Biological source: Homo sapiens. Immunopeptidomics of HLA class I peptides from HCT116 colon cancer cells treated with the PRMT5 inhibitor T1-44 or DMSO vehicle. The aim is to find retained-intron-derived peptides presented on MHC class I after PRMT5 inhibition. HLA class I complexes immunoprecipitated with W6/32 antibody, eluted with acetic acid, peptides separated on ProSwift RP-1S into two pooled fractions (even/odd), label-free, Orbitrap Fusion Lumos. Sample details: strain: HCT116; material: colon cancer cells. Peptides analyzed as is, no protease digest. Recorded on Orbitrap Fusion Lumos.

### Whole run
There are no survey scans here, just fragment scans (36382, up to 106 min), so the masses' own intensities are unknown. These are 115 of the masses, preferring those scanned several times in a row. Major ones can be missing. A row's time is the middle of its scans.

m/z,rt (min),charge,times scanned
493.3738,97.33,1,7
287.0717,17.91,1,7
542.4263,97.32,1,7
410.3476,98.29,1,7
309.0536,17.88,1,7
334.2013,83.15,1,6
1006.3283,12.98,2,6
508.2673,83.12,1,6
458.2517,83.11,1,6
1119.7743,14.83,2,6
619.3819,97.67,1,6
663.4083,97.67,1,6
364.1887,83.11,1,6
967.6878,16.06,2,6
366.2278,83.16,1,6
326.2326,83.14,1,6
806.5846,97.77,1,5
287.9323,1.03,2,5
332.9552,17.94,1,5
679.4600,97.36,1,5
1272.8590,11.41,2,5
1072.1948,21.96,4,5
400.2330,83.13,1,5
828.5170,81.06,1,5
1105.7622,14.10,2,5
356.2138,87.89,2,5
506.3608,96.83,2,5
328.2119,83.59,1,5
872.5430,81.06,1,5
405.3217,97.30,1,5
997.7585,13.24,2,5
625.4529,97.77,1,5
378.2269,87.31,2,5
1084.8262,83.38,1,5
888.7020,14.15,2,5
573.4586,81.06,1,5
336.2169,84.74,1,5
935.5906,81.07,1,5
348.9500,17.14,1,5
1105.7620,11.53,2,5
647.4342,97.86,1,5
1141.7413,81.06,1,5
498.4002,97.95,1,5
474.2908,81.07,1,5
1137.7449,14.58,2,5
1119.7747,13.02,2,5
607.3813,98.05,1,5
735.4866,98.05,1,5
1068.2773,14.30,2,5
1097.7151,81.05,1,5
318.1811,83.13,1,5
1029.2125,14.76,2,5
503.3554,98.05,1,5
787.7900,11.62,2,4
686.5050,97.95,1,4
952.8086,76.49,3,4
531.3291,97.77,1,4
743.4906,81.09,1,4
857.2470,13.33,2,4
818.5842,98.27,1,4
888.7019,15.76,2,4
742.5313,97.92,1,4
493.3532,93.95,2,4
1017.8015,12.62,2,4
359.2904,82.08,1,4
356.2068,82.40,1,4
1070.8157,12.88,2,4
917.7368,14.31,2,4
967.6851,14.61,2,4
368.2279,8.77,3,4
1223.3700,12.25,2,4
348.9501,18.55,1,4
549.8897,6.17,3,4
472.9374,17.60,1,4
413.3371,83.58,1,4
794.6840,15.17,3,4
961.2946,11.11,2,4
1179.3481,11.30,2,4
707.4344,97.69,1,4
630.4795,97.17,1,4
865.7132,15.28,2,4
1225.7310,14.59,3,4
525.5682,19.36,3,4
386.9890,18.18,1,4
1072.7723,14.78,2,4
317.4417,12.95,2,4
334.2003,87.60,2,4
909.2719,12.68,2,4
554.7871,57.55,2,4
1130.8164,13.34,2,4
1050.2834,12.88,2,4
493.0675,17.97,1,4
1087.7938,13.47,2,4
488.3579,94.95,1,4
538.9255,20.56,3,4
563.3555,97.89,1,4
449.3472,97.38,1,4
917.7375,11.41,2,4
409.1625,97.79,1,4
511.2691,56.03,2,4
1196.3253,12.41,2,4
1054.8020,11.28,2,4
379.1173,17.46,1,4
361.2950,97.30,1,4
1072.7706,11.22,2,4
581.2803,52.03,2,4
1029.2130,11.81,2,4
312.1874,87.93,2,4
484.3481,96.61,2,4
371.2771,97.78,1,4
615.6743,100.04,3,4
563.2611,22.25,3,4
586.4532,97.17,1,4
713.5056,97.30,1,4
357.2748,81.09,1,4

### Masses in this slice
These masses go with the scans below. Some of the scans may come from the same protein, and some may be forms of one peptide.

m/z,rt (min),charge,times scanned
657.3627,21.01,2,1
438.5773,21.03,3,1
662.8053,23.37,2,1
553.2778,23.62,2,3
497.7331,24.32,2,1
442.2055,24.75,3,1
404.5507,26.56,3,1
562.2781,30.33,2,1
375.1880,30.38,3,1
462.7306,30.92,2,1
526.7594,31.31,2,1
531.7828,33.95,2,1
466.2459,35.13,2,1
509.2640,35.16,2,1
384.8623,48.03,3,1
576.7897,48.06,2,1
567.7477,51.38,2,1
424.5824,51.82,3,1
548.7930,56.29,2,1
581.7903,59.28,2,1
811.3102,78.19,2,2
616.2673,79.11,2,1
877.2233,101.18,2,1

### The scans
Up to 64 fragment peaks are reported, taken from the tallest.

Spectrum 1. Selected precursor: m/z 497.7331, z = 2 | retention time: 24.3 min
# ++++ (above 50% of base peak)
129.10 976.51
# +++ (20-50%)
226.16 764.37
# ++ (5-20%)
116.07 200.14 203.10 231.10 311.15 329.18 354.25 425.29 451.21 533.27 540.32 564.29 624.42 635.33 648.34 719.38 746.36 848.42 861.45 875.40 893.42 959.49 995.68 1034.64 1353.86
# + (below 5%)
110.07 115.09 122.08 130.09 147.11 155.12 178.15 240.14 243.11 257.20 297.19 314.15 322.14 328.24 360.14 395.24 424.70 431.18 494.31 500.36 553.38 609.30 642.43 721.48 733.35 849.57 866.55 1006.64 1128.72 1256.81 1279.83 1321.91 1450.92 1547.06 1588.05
Potential peptides: {"TEEALHASH": "near certain"}
Identified fragments: 110.07: imm H, 203.10: a2, 231.10: b2, 243.11: y2, 314.15: y3, 360.14: b3, 431.18: b4, 451.21: y4, 564.29: y5, 635.33: y6, 746.36: y7-H2O, 764.37: y7, 875.40: y8-H2O, 893.42: y8

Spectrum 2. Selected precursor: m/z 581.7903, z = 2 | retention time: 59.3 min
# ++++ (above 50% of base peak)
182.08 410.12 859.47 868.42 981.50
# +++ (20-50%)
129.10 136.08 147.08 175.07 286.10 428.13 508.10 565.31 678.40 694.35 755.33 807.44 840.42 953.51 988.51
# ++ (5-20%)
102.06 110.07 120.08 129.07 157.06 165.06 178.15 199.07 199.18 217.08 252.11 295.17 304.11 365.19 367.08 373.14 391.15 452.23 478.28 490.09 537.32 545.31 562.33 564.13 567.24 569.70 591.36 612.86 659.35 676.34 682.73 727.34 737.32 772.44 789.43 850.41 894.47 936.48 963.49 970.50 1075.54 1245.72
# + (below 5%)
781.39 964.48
Potential peptides: {"SSESLNHLLY": "near certain"}
Identified fragments: 102.06: imm E, 110.07: imm H, 136.08: imm Y, 147.08: a2, 157.06: b2-H2O, 175.07: b2, 182.08: y1, 199.07: internal SE-H2O, 217.08: internal SE, 252.11: internal NH, 286.10: b3-H2O, 295.17: y2, 304.11: b3, 365.19: internal LNH, 373.14: b4-H2O, 391.15: b4, 452.23: internal SLNH, 478.28: internal LNHL, 545.31: y4, 659.35: y5, 727.34: a7, 737.32: b7-H2O, 755.33: b7, 772.44: y6, 840.42: a8, 850.41: b8-H2O, 859.47: y7, 868.42: b8, 953.51: a9, 963.49: b9-H2O, 964.48: b9-NH3, 970.50: y8-H2O, 981.50: b9, 988.51: y8, 1075.54: y9

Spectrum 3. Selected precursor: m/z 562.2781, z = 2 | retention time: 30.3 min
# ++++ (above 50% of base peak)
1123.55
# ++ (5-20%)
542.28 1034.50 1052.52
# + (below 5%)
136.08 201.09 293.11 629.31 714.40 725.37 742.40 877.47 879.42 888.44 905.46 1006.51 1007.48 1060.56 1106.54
Potential peptides: {"RRNDSIYEA": "near certain"}
Identified fragments: 136.08: imm Y, 201.09: y2-H2O, 542.28: b4, 629.31: b5, 714.40: a6, 725.37: b6-NH3, 742.40: b6, 877.47: a7, 888.44: b7-NH3, 905.46: b7, 1006.51: a8, 1034.50: b8, 1123.55: p

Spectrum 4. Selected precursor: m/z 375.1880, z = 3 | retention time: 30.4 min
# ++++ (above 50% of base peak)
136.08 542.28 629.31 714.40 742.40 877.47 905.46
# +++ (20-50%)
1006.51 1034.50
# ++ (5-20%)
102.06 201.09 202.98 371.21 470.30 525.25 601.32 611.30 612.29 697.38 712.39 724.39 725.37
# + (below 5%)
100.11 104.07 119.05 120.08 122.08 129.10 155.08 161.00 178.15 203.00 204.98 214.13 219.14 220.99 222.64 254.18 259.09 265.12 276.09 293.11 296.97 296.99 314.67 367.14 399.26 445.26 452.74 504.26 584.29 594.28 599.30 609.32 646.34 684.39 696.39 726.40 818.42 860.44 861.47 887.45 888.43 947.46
Same neutral mass as scan 3, in a different charge state and at about the same time. Shared peaks include scan 3's b4, b5, b6, b7 and b8.
Potential peptides: {"RRNDSIYEA": "near certain"}
Identified fragments: 102.06: imm E, 136.08: imm Y, 201.09: y2-H2O, 214.13: b3²⁺, 265.12: internal YE-CO, 293.11: internal YE, 399.26: a3, 525.25: b4-NH3, 542.28: b4, 601.32: a5, 611.30: b5-H2O, 612.29: b5-NH3, 629.31: b5, 714.40: a6, 724.39: b6-H2O, 725.37: b6-NH3, 742.40: b6, 877.47: a7, 887.45: b7-H2O, 888.43: b7-NH3, 905.46: b7, 1006.51: a8, 1034.50: b8

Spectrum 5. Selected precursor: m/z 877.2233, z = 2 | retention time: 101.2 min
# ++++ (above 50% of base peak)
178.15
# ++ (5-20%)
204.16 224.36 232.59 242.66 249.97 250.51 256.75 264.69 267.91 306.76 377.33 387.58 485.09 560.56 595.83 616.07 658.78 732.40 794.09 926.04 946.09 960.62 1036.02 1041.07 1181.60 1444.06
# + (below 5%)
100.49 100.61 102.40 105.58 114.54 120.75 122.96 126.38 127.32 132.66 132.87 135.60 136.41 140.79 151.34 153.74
Potential peptides: unidentified

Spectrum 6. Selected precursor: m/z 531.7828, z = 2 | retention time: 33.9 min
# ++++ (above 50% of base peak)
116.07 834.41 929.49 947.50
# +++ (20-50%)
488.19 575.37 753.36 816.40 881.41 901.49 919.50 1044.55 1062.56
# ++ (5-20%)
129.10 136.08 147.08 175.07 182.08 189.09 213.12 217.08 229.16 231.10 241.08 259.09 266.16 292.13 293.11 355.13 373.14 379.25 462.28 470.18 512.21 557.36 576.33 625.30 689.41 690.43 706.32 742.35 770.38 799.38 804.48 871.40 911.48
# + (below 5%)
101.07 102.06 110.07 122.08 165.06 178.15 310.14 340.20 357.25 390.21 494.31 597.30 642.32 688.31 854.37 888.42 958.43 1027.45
Potential peptides: {"EENPVHKIP": "near certain"}
Identified fragments: 102.06: a1, 110.07: imm H, 116.07: y1, 229.16: y2, 231.10: a2, 241.08: b2-H2O, 259.09: b2, 266.16: internal HK, 355.13: b3-H2O, 357.25: y3, 373.14: b3, 379.25: internal HKI, 462.28: internal PVHK, 494.31: y4, 575.37: internal PVHKI, 688.31: b6-H2O, 690.43: y6, 706.32: b6, 804.48: y7, 816.40: b7-H2O, 834.41: b7, 919.50: a8, 929.49: b8-H2O, 947.50: b8, 1062.56: p
Looks chimeric with: SSEAHLQQY [z=2] - 175.07: b2, 182.08: y1, 310.14: y2, 512.21: b5, 625.30: b6, 753.36: b7, 881.41: b8, 888.42: y7

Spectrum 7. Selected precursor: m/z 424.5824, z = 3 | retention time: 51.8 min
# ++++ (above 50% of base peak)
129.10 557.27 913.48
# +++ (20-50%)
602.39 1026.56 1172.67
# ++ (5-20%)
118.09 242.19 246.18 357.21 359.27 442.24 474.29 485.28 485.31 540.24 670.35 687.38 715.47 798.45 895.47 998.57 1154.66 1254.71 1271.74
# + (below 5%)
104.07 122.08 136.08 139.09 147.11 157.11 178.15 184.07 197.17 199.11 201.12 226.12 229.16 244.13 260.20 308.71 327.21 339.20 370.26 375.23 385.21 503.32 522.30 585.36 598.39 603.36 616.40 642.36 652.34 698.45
Potential peptides: {"RGLDDIKDLKV": "near certain"}
Identified fragments: 118.09: y1, 229.16: y2-NH3, 242.19: internal IK, 244.13: internal KD, 246.18: y2, 327.21: b3, 357.21: internal DIK, 359.27: y3, 442.24: b4, 474.29: y4, 485.31: internal KDLK, 540.24: b5-NH3, 557.27: b5, 585.36: y5-NH3, 602.39: y5, 642.36: a6, 652.34: b6-H2O, 670.35: b6, 698.45: y6-NH3, 715.47: y6, 798.45: b7, 895.47: b8-H2O, 913.48: b8, 998.57: a9, 1026.56: b9, 1154.66: b10, 1271.74: p

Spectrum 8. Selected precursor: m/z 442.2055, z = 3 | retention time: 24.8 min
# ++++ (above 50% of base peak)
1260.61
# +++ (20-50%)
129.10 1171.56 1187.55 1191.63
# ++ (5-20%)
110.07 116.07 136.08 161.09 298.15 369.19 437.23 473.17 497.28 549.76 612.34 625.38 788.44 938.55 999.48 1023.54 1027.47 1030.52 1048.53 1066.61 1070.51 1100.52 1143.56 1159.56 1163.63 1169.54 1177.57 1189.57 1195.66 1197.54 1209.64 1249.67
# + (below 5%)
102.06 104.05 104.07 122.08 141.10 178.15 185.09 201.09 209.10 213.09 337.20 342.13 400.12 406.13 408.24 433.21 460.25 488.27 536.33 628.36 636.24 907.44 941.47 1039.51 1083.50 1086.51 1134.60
Potential peptides: {"M[+15.9949]EEMYKKAHAA": "near certain"}
Identified fragments: 102.06: imm E, 104.05: imm M, 110.07: imm H, 136.08: imm Y, 161.09: y2, 213.09: b2-CH4SO, 298.15: y3, 337.20: internal KAH, 342.13: b3-CH4SO, 369.19: y4, 406.13: b3, 408.24: internal KAHA, 460.25: y8²⁺, 473.17: b4-CH4SO, 497.28: y5, 625.38: y6, 636.24: b5-CH4SO, 788.44: y7, 1027.47: b8, 1030.52: y9-H2O, 1048.53: y9, 1100.52: b9-CH4SO, 1159.56: y10-H2O, 1171.56: b10-CH4SO, 1177.57: y10

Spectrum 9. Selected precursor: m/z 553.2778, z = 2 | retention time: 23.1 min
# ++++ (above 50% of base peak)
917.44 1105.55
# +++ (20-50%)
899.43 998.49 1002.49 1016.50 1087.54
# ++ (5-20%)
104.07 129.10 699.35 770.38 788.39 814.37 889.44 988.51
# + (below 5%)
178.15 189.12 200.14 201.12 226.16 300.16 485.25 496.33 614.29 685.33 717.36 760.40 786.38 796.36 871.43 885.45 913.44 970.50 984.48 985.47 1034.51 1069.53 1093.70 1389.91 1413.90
Potential peptides: not identified

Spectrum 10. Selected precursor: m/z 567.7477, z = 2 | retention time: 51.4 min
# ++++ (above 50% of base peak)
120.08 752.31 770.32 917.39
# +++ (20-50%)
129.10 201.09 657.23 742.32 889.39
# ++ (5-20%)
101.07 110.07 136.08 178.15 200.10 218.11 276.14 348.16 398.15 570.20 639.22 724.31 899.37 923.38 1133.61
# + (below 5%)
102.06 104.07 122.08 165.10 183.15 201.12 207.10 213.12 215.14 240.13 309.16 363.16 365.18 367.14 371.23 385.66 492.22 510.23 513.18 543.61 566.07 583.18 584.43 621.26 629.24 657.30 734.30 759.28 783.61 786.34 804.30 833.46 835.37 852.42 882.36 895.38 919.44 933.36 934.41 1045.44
Potential peptides: {"MEHDGSLFQA": "near certain"}
Identified fragments: 101.07: imm Q, 102.06: imm E, 110.07: imm H, 120.08: imm F, 200.10: y2-H2O, 201.09: y2-NH3, 201.12: internal SL, 218.11: y2, 276.14: internal FQ, 348.16: y3-NH3, 365.18: y3, 385.66: b7²⁺, 398.15: b3, 513.18: b4, 570.20: b5, 629.24: a6, 639.22: b6-H2O, 657.23: b6, 742.32: a7, 752.31: b7-H2O, 770.32: b7, 889.39: a8, 899.37: b8-H2O, 917.39: b8, 1045.44: b9

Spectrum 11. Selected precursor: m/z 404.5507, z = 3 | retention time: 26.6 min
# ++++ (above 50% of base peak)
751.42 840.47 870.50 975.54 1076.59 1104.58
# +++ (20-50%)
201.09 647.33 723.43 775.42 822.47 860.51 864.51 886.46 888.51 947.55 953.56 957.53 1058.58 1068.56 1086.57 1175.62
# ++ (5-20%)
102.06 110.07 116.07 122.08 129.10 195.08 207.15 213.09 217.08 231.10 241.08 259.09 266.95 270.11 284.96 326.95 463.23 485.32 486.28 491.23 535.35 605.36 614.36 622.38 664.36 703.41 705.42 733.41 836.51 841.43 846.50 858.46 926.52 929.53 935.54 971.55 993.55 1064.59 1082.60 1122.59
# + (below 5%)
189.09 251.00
Potential peptides: {"EEIHRKLSEA": "near certain"}
Identified fragments: 102.06: a1, 110.07: imm H, 189.09: internal SE-CO, 201.09: y2-H2O, 217.08: internal SE, 231.10: a2, 241.08: b2-H2O, 259.09: b2, 485.32: internal RKLS, 491.23: b4-H2O, 535.35: internal IHRK, 647.33: b5-H2O, 703.41: y6, 775.42: b6-H2O, 822.47: y7-H2O, 840.47: y7, 888.51: b7-H2O, 935.54: y8-H2O, 953.56: y8, 975.54: b8-H2O, 993.55: b8, 1064.59: y9-H2O, 1082.60: y9, 1104.58: b9-H2O, 1122.59: b9

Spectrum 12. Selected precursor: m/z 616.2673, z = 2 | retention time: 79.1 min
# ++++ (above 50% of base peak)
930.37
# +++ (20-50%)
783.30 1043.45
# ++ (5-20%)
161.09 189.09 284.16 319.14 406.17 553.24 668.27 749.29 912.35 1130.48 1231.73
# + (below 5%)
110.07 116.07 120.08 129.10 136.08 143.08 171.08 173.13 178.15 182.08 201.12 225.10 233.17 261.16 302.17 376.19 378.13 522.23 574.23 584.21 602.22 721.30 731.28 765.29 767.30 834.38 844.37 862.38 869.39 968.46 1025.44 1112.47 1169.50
Potential peptides: {"TSIFDDFSHY": "near certain"}
Identified fragments: 110.07: imm H, 120.08: imm F, 136.08: imm Y, 161.09: a2, 171.08: b2-H2O, 173.13: internal SI-CO, 182.08: y1, 189.09: b2, 201.12: internal SI, 225.10: internal SH, 233.17: internal IF-CO, 261.16: internal IF, 284.16: b3-H2O, 302.17: b3, 319.14: y2, 376.19: internal IFD, 378.13: internal FDD, 406.17: y3, 522.23: y8²⁺, 553.24: y4, 668.27: y5, 765.29: y6-H2O, 783.30: y6, 912.35: y7-H2O, 930.37: y7, 1025.44: y8-H2O, 1043.45: y8, 1112.47: y9-H2O, 1130.48: y9

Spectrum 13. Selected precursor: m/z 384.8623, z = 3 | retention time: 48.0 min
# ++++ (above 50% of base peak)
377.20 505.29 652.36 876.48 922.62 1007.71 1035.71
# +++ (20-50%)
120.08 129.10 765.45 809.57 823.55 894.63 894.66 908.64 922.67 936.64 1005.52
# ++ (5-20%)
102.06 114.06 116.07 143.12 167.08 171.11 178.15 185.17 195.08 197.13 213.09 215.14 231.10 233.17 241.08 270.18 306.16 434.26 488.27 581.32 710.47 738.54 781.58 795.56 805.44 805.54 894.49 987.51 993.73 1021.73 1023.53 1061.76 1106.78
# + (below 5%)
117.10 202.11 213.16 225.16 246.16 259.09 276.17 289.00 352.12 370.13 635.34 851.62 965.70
Potential peptides: {"EEELFKMRA": "near certain"}
Identified fragments: 102.06: a1, 120.08: imm F, 231.10: a2, 241.08: b2-H2O, 246.16: y2, 259.09: b2, 370.13: b3-H2O, 377.20: y3, 488.27: y4-NH3, 505.29: y4, 635.34: y5-NH3, 652.36: y5, 765.45: y6, 876.48: y7-H2O, 894.49: y7, 1005.52: y8-H2O, 1023.53: y8

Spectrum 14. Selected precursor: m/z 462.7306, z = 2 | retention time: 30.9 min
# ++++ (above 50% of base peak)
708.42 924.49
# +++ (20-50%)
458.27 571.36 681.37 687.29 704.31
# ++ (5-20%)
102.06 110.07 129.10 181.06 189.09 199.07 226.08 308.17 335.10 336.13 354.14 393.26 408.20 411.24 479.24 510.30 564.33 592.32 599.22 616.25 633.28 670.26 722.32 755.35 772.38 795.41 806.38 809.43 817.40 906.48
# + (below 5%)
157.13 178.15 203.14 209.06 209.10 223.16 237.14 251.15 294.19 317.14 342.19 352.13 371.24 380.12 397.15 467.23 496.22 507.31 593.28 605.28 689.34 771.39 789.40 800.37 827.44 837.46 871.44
Potential peptides: {"ENGNVHAIA": "near certain"}
Identified fragments: 102.06: a1, 110.07: imm H, 203.14: y2, 226.08: b2-H2O, 308.17: internal VHA, 317.14: b6-H2O²⁺, 397.15: b4-H2O, 408.20: internal GNVH, 411.24: y4, 496.22: b5-H2O, 510.30: y5, 633.28: b6-H2O, 681.37: y7, 704.31: b7-H2O, 722.32: b7, 795.41: y8, 817.40: b8-H2O
Looks chimeric with: SEHLSVRP [z=2] - 354.14: b3, 371.24: y3, 458.27: y4, 467.23: b4, 571.36: y5, 708.42: y6, 809.43: b7, 837.46: y7

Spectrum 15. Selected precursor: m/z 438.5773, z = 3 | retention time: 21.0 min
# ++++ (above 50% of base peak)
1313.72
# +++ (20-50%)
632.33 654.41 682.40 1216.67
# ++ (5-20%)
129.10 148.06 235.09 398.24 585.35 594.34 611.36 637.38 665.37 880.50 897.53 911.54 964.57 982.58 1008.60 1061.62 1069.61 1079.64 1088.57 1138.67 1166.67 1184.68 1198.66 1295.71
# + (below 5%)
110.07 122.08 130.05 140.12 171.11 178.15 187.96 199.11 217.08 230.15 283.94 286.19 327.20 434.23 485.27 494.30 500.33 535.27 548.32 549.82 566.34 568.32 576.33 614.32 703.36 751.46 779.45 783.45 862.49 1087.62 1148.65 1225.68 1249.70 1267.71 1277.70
Potential peptides: {"PKRTQAPTKASE": "near certain"}
Identified fragments: 130.05: y1-H2O, 148.06: y1, 171.11: internal PT-CO, 199.11: internal PT, 217.08: y2-H2O, 230.15: internal TK, 235.09: y2, 327.20: internal PTK, 398.24: internal APTK, 434.23: y4, 485.27: internal PTKAS, 535.27: y5, 594.34: b5-NH3, 611.36: b5, 614.32: y6-H2O, 632.33: y6, 654.41: a6, 665.37: b6-NH3, 682.40: b6, 703.36: y7, 751.46: a7, 779.45: b7, 862.49: b8-H2O, 880.50: b8, 1008.60: b9, 1061.62: b10-H2O, 1079.64: b10, 1088.57: y10, 1138.67: a11, 1148.65: b11-H2O, 1166.67: b11, 1198.66: y11-H2O, 1216.67: y11, 1313.72: p

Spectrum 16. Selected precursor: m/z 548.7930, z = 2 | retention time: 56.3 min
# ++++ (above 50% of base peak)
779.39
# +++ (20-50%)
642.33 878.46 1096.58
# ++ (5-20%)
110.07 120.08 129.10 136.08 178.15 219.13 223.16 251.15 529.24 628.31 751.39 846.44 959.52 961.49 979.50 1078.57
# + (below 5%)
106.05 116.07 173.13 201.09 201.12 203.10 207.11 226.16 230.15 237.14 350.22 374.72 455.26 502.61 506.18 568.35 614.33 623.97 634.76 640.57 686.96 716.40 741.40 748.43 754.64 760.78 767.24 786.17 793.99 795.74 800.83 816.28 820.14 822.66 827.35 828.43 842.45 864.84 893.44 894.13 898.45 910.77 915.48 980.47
Potential peptides: {"HLYDIHVTV": "near certain"}
Identified fragments: 110.07: imm H, 136.08: imm Y, 201.12: y2-H2O, 219.13: y2, 223.16: a2, 237.14: internal HV, 251.15: b2, 350.22: internal IHV, 455.26: y4, 529.24: b4, 568.35: y5, 614.33: a5, 642.33: b5, 751.39: a6, 779.39: b6, 828.43: y7-H2O, 846.44: y7, 878.46: b7, 959.52: y8, 961.49: b8-H2O, 979.50: b8, 1096.58: p

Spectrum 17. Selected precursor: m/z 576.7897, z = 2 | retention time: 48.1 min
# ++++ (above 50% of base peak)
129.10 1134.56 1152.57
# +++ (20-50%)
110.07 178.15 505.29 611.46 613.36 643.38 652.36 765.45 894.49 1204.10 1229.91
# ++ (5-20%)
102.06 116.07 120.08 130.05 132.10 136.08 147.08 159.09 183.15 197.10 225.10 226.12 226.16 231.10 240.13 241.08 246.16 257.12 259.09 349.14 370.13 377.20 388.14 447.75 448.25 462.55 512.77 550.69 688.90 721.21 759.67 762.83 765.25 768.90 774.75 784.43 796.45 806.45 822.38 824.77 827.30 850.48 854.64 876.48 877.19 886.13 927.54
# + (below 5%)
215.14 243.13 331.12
Same neutral mass as scan 13, in a different charge state and at about the same time. Shared peaks include that scan's b2, y2, y3, y4, y5, y6 and y7.
Potential peptides: {"EEELFKMRA": "near certain"}
Identified fragments: 102.06: a1, 120.08: imm F, 231.10: a2, 241.08: b2-H2O, 246.16: y2, 259.09: b2, 370.13: b3-H2O, 377.20: y3, 388.14: b3, 447.75: y7²⁺, 505.29: y4, 652.36: y5, 765.45: y6, 876.48: y7-H2O, 894.49: y7, 1152.57: p

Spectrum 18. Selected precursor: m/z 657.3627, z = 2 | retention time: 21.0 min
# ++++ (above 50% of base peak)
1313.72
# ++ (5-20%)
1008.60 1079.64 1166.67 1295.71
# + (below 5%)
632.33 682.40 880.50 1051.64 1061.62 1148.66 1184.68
The same neutral mass as scan 15, at another charge and at about the same time. Shared peaks include that scan's b6, b8, b9, b10, b11 and y6.
Potential peptides: {"PKRTQAPTKASE": "very likely"}
Identified fragments: 632.33: y6, 682.40: b6, 880.50: b8, 1008.60: b9, 1051.64: a10, 1061.62: b10-H2O, 1079.64: b10, 1148.66: b11-H2O, 1166.67: b11, 1313.72: p

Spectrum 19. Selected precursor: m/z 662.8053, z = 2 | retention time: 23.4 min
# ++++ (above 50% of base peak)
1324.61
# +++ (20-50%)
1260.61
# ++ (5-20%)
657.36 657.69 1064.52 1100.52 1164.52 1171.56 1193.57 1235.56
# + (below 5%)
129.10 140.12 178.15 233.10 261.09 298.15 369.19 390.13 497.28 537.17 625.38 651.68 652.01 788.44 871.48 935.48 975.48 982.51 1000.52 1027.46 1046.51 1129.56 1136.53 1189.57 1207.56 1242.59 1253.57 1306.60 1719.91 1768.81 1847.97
The same neutral mass as scan 8, in a different charge state. A modification may sit on another residue here, which would move the fragments between the two sites. Shared peaks include that scan's b8, y3, y4, y5, y6 and y7.
Potential peptides: {"MEEM[+15.9949]YKKAHAA": "near certain"}
Identified fragments: 233.10: a2, 261.09: b2, 298.15: y3, 369.19: y4, 390.13: b3, 497.28: y5, 537.17: b4, 625.38: y6, 788.44: y7, 871.48: y8-CH4SO, 935.48: y8, 1000.52: y9-CH4SO, 1027.46: b8, 1046.51: y9-H2O, 1064.52: y9, 1100.52: b9-CH4SO, 1129.56: y10-CH4SO, 1136.53: a9, 1164.52: b9, 1171.56: b10-CH4SO, 1193.57: y10, 1207.56: a10, 1235.56: b10, 1324.61: p

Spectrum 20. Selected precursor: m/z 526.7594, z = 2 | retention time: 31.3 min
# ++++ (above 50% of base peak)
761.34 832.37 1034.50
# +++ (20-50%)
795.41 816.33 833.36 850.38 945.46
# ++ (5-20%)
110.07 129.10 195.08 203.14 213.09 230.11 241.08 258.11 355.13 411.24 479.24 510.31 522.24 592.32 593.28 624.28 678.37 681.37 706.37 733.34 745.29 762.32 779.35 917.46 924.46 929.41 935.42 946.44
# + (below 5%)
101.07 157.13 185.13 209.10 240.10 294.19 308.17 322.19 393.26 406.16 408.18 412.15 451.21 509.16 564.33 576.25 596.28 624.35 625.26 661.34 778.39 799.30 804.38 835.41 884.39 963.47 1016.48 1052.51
Relative to scan 14, this peptide measures about 128.06 Da heavier. Recurring here: that scan's y2, y4, y5, y7 and y8. Moved by the same mass: that scan's b7 to 850.38 (b8 here).
Potential peptides: {"QENGNVHAIA": "near certain"}
Identified fragments: 101.07: a1, 110.07: imm H, 185.13: y2-H2O, 203.14: y2, 209.10: internal HA, 230.11: a2, 240.10: b2-H2O, 241.08: b2-NH3, 258.11: b2, 308.17: internal VHA, 322.19: internal HAI, 355.13: b3-NH3, 411.24: y4, 412.15: b4-NH3, 510.31: y5, 624.28: b6-H2O, 624.35: y6, 625.26: b6-NH3, 681.37: y7, 761.34: b7-H2O, 762.32: b7-NH3, 778.39: y8-NH3, 779.35: b7, 795.41: y8, 832.37: b8-H2O, 833.36: b8-NH3, 850.38: b8, 924.46: y9, 945.46: b9-H2O, 946.44: b9-NH3, 963.47: b9, 1052.51: p

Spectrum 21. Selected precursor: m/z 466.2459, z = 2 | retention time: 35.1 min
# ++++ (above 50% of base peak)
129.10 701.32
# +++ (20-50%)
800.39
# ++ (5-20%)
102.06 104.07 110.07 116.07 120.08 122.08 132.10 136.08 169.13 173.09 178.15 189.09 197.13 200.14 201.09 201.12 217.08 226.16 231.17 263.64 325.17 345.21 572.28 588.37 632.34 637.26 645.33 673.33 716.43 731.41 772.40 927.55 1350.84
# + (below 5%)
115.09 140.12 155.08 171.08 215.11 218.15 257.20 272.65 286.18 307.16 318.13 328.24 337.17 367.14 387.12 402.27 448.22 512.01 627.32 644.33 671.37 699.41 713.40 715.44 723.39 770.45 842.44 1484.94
Potential peptides: {"SERQAEVL": "very likely"}
Identified fragments: 102.06: imm E, 132.10: y1, 189.09: a2, 217.08: b2, 231.17: y2, 572.28: b5, 673.33: a6, 701.32: b6, 772.40: a7, 800.39: b7

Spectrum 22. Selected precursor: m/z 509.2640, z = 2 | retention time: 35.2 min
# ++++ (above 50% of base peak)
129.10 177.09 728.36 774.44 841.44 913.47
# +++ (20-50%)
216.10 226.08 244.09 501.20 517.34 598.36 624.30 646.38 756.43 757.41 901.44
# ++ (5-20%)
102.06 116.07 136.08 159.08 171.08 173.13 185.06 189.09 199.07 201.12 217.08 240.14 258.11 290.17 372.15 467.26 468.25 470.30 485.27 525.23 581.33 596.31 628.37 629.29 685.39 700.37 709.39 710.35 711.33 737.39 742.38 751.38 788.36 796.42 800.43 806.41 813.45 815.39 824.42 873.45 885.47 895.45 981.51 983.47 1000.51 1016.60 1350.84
Potential peptides: {"NEQEKVLSA": "near certain"}
Identified fragments: 102.06: imm E, 159.08: y2-H2O, 173.13: internal LS-CO, 177.09: y2, 201.12: internal LS, 216.10: a2, 226.08: b2-H2O, 244.09: b2, 258.11: internal EQ, 290.17: y3, 372.15: b3, 470.30: internal EKVL, 485.27: internal QEKV, 501.20: b4, 517.34: y5, 628.37: y6-H2O, 629.29: b5, 646.38: y6, 700.37: a6, 710.35: b6-H2O, 711.33: b6-NH3, 728.36: b6, 756.43: y7-H2O, 757.41: y7-NH3, 774.44: y7, 813.45: a7, 824.42: b7-NH3, 841.44: b7, 885.47: y8-H2O

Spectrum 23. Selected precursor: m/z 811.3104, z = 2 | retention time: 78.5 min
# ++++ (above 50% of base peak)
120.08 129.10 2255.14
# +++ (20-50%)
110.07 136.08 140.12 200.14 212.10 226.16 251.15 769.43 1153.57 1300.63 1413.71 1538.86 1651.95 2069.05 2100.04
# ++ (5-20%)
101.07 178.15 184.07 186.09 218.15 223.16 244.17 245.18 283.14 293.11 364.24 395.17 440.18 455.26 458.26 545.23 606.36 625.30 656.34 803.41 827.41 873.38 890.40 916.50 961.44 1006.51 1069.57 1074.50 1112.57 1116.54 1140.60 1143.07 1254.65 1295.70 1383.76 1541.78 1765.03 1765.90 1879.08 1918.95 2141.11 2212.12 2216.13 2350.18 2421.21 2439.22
Potential peptides: unknown

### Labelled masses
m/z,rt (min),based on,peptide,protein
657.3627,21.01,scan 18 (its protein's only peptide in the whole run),PKRTQAPTKASE,RPL29 (rests on one peptide)
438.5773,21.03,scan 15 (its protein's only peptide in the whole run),PKRTQAPTKASE,RPL29 (rests on one peptide)
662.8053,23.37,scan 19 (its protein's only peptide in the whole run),MEEM[+15.9949]YKKAHAA,RPL5 (rests on one peptide)
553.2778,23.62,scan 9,unlabelled,-
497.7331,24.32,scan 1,TEEALHASH,NDUFA13
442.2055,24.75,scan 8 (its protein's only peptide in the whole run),M[+15.9949]EEMYKKAHAA,RPL5 (rests on one peptide)
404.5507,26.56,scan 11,EEIHRKLSEA,GPS1
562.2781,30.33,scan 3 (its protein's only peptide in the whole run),RRNDSIYEA,MVB12A (rests on one peptide)
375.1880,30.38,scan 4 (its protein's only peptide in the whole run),RRNDSIYEA,MVB12A (rests on one peptide)
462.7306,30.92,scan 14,ENGNVHAIA,AREG
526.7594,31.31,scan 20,QENGNVHAIA,AREG
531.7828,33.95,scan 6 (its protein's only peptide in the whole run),EENPVHKIP,WDR70 (rests on one peptide)
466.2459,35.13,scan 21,SERQAEVL,PRPF4
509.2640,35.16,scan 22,NEQEKVLSA,ZNF518B
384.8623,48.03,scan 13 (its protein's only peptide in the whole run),EEELFKMRA,RANBP1 (rests on one peptide)
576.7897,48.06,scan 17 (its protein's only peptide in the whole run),EEELFKMRA,RANBP1 (rests on one peptide)
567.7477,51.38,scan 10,MEHDGSLFQA,HIF1A
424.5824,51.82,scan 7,RGLDDIKDLKV,MOV10
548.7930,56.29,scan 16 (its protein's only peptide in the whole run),HLYDIHVTV,NUDT19 (rests on one peptide)
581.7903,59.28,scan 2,SSESLNHLLY,PRKDC
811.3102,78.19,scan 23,unlabelled,-
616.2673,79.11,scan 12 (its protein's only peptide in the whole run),TSIFDDFSHY,YTHDF2 (rests on one peptide)
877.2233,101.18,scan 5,unlabelled,-

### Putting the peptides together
- Scans 14 and 20: 2 peptides of Amphiregulin (AREG, P15514). These scans cover residues 243-252 of its 252 residues.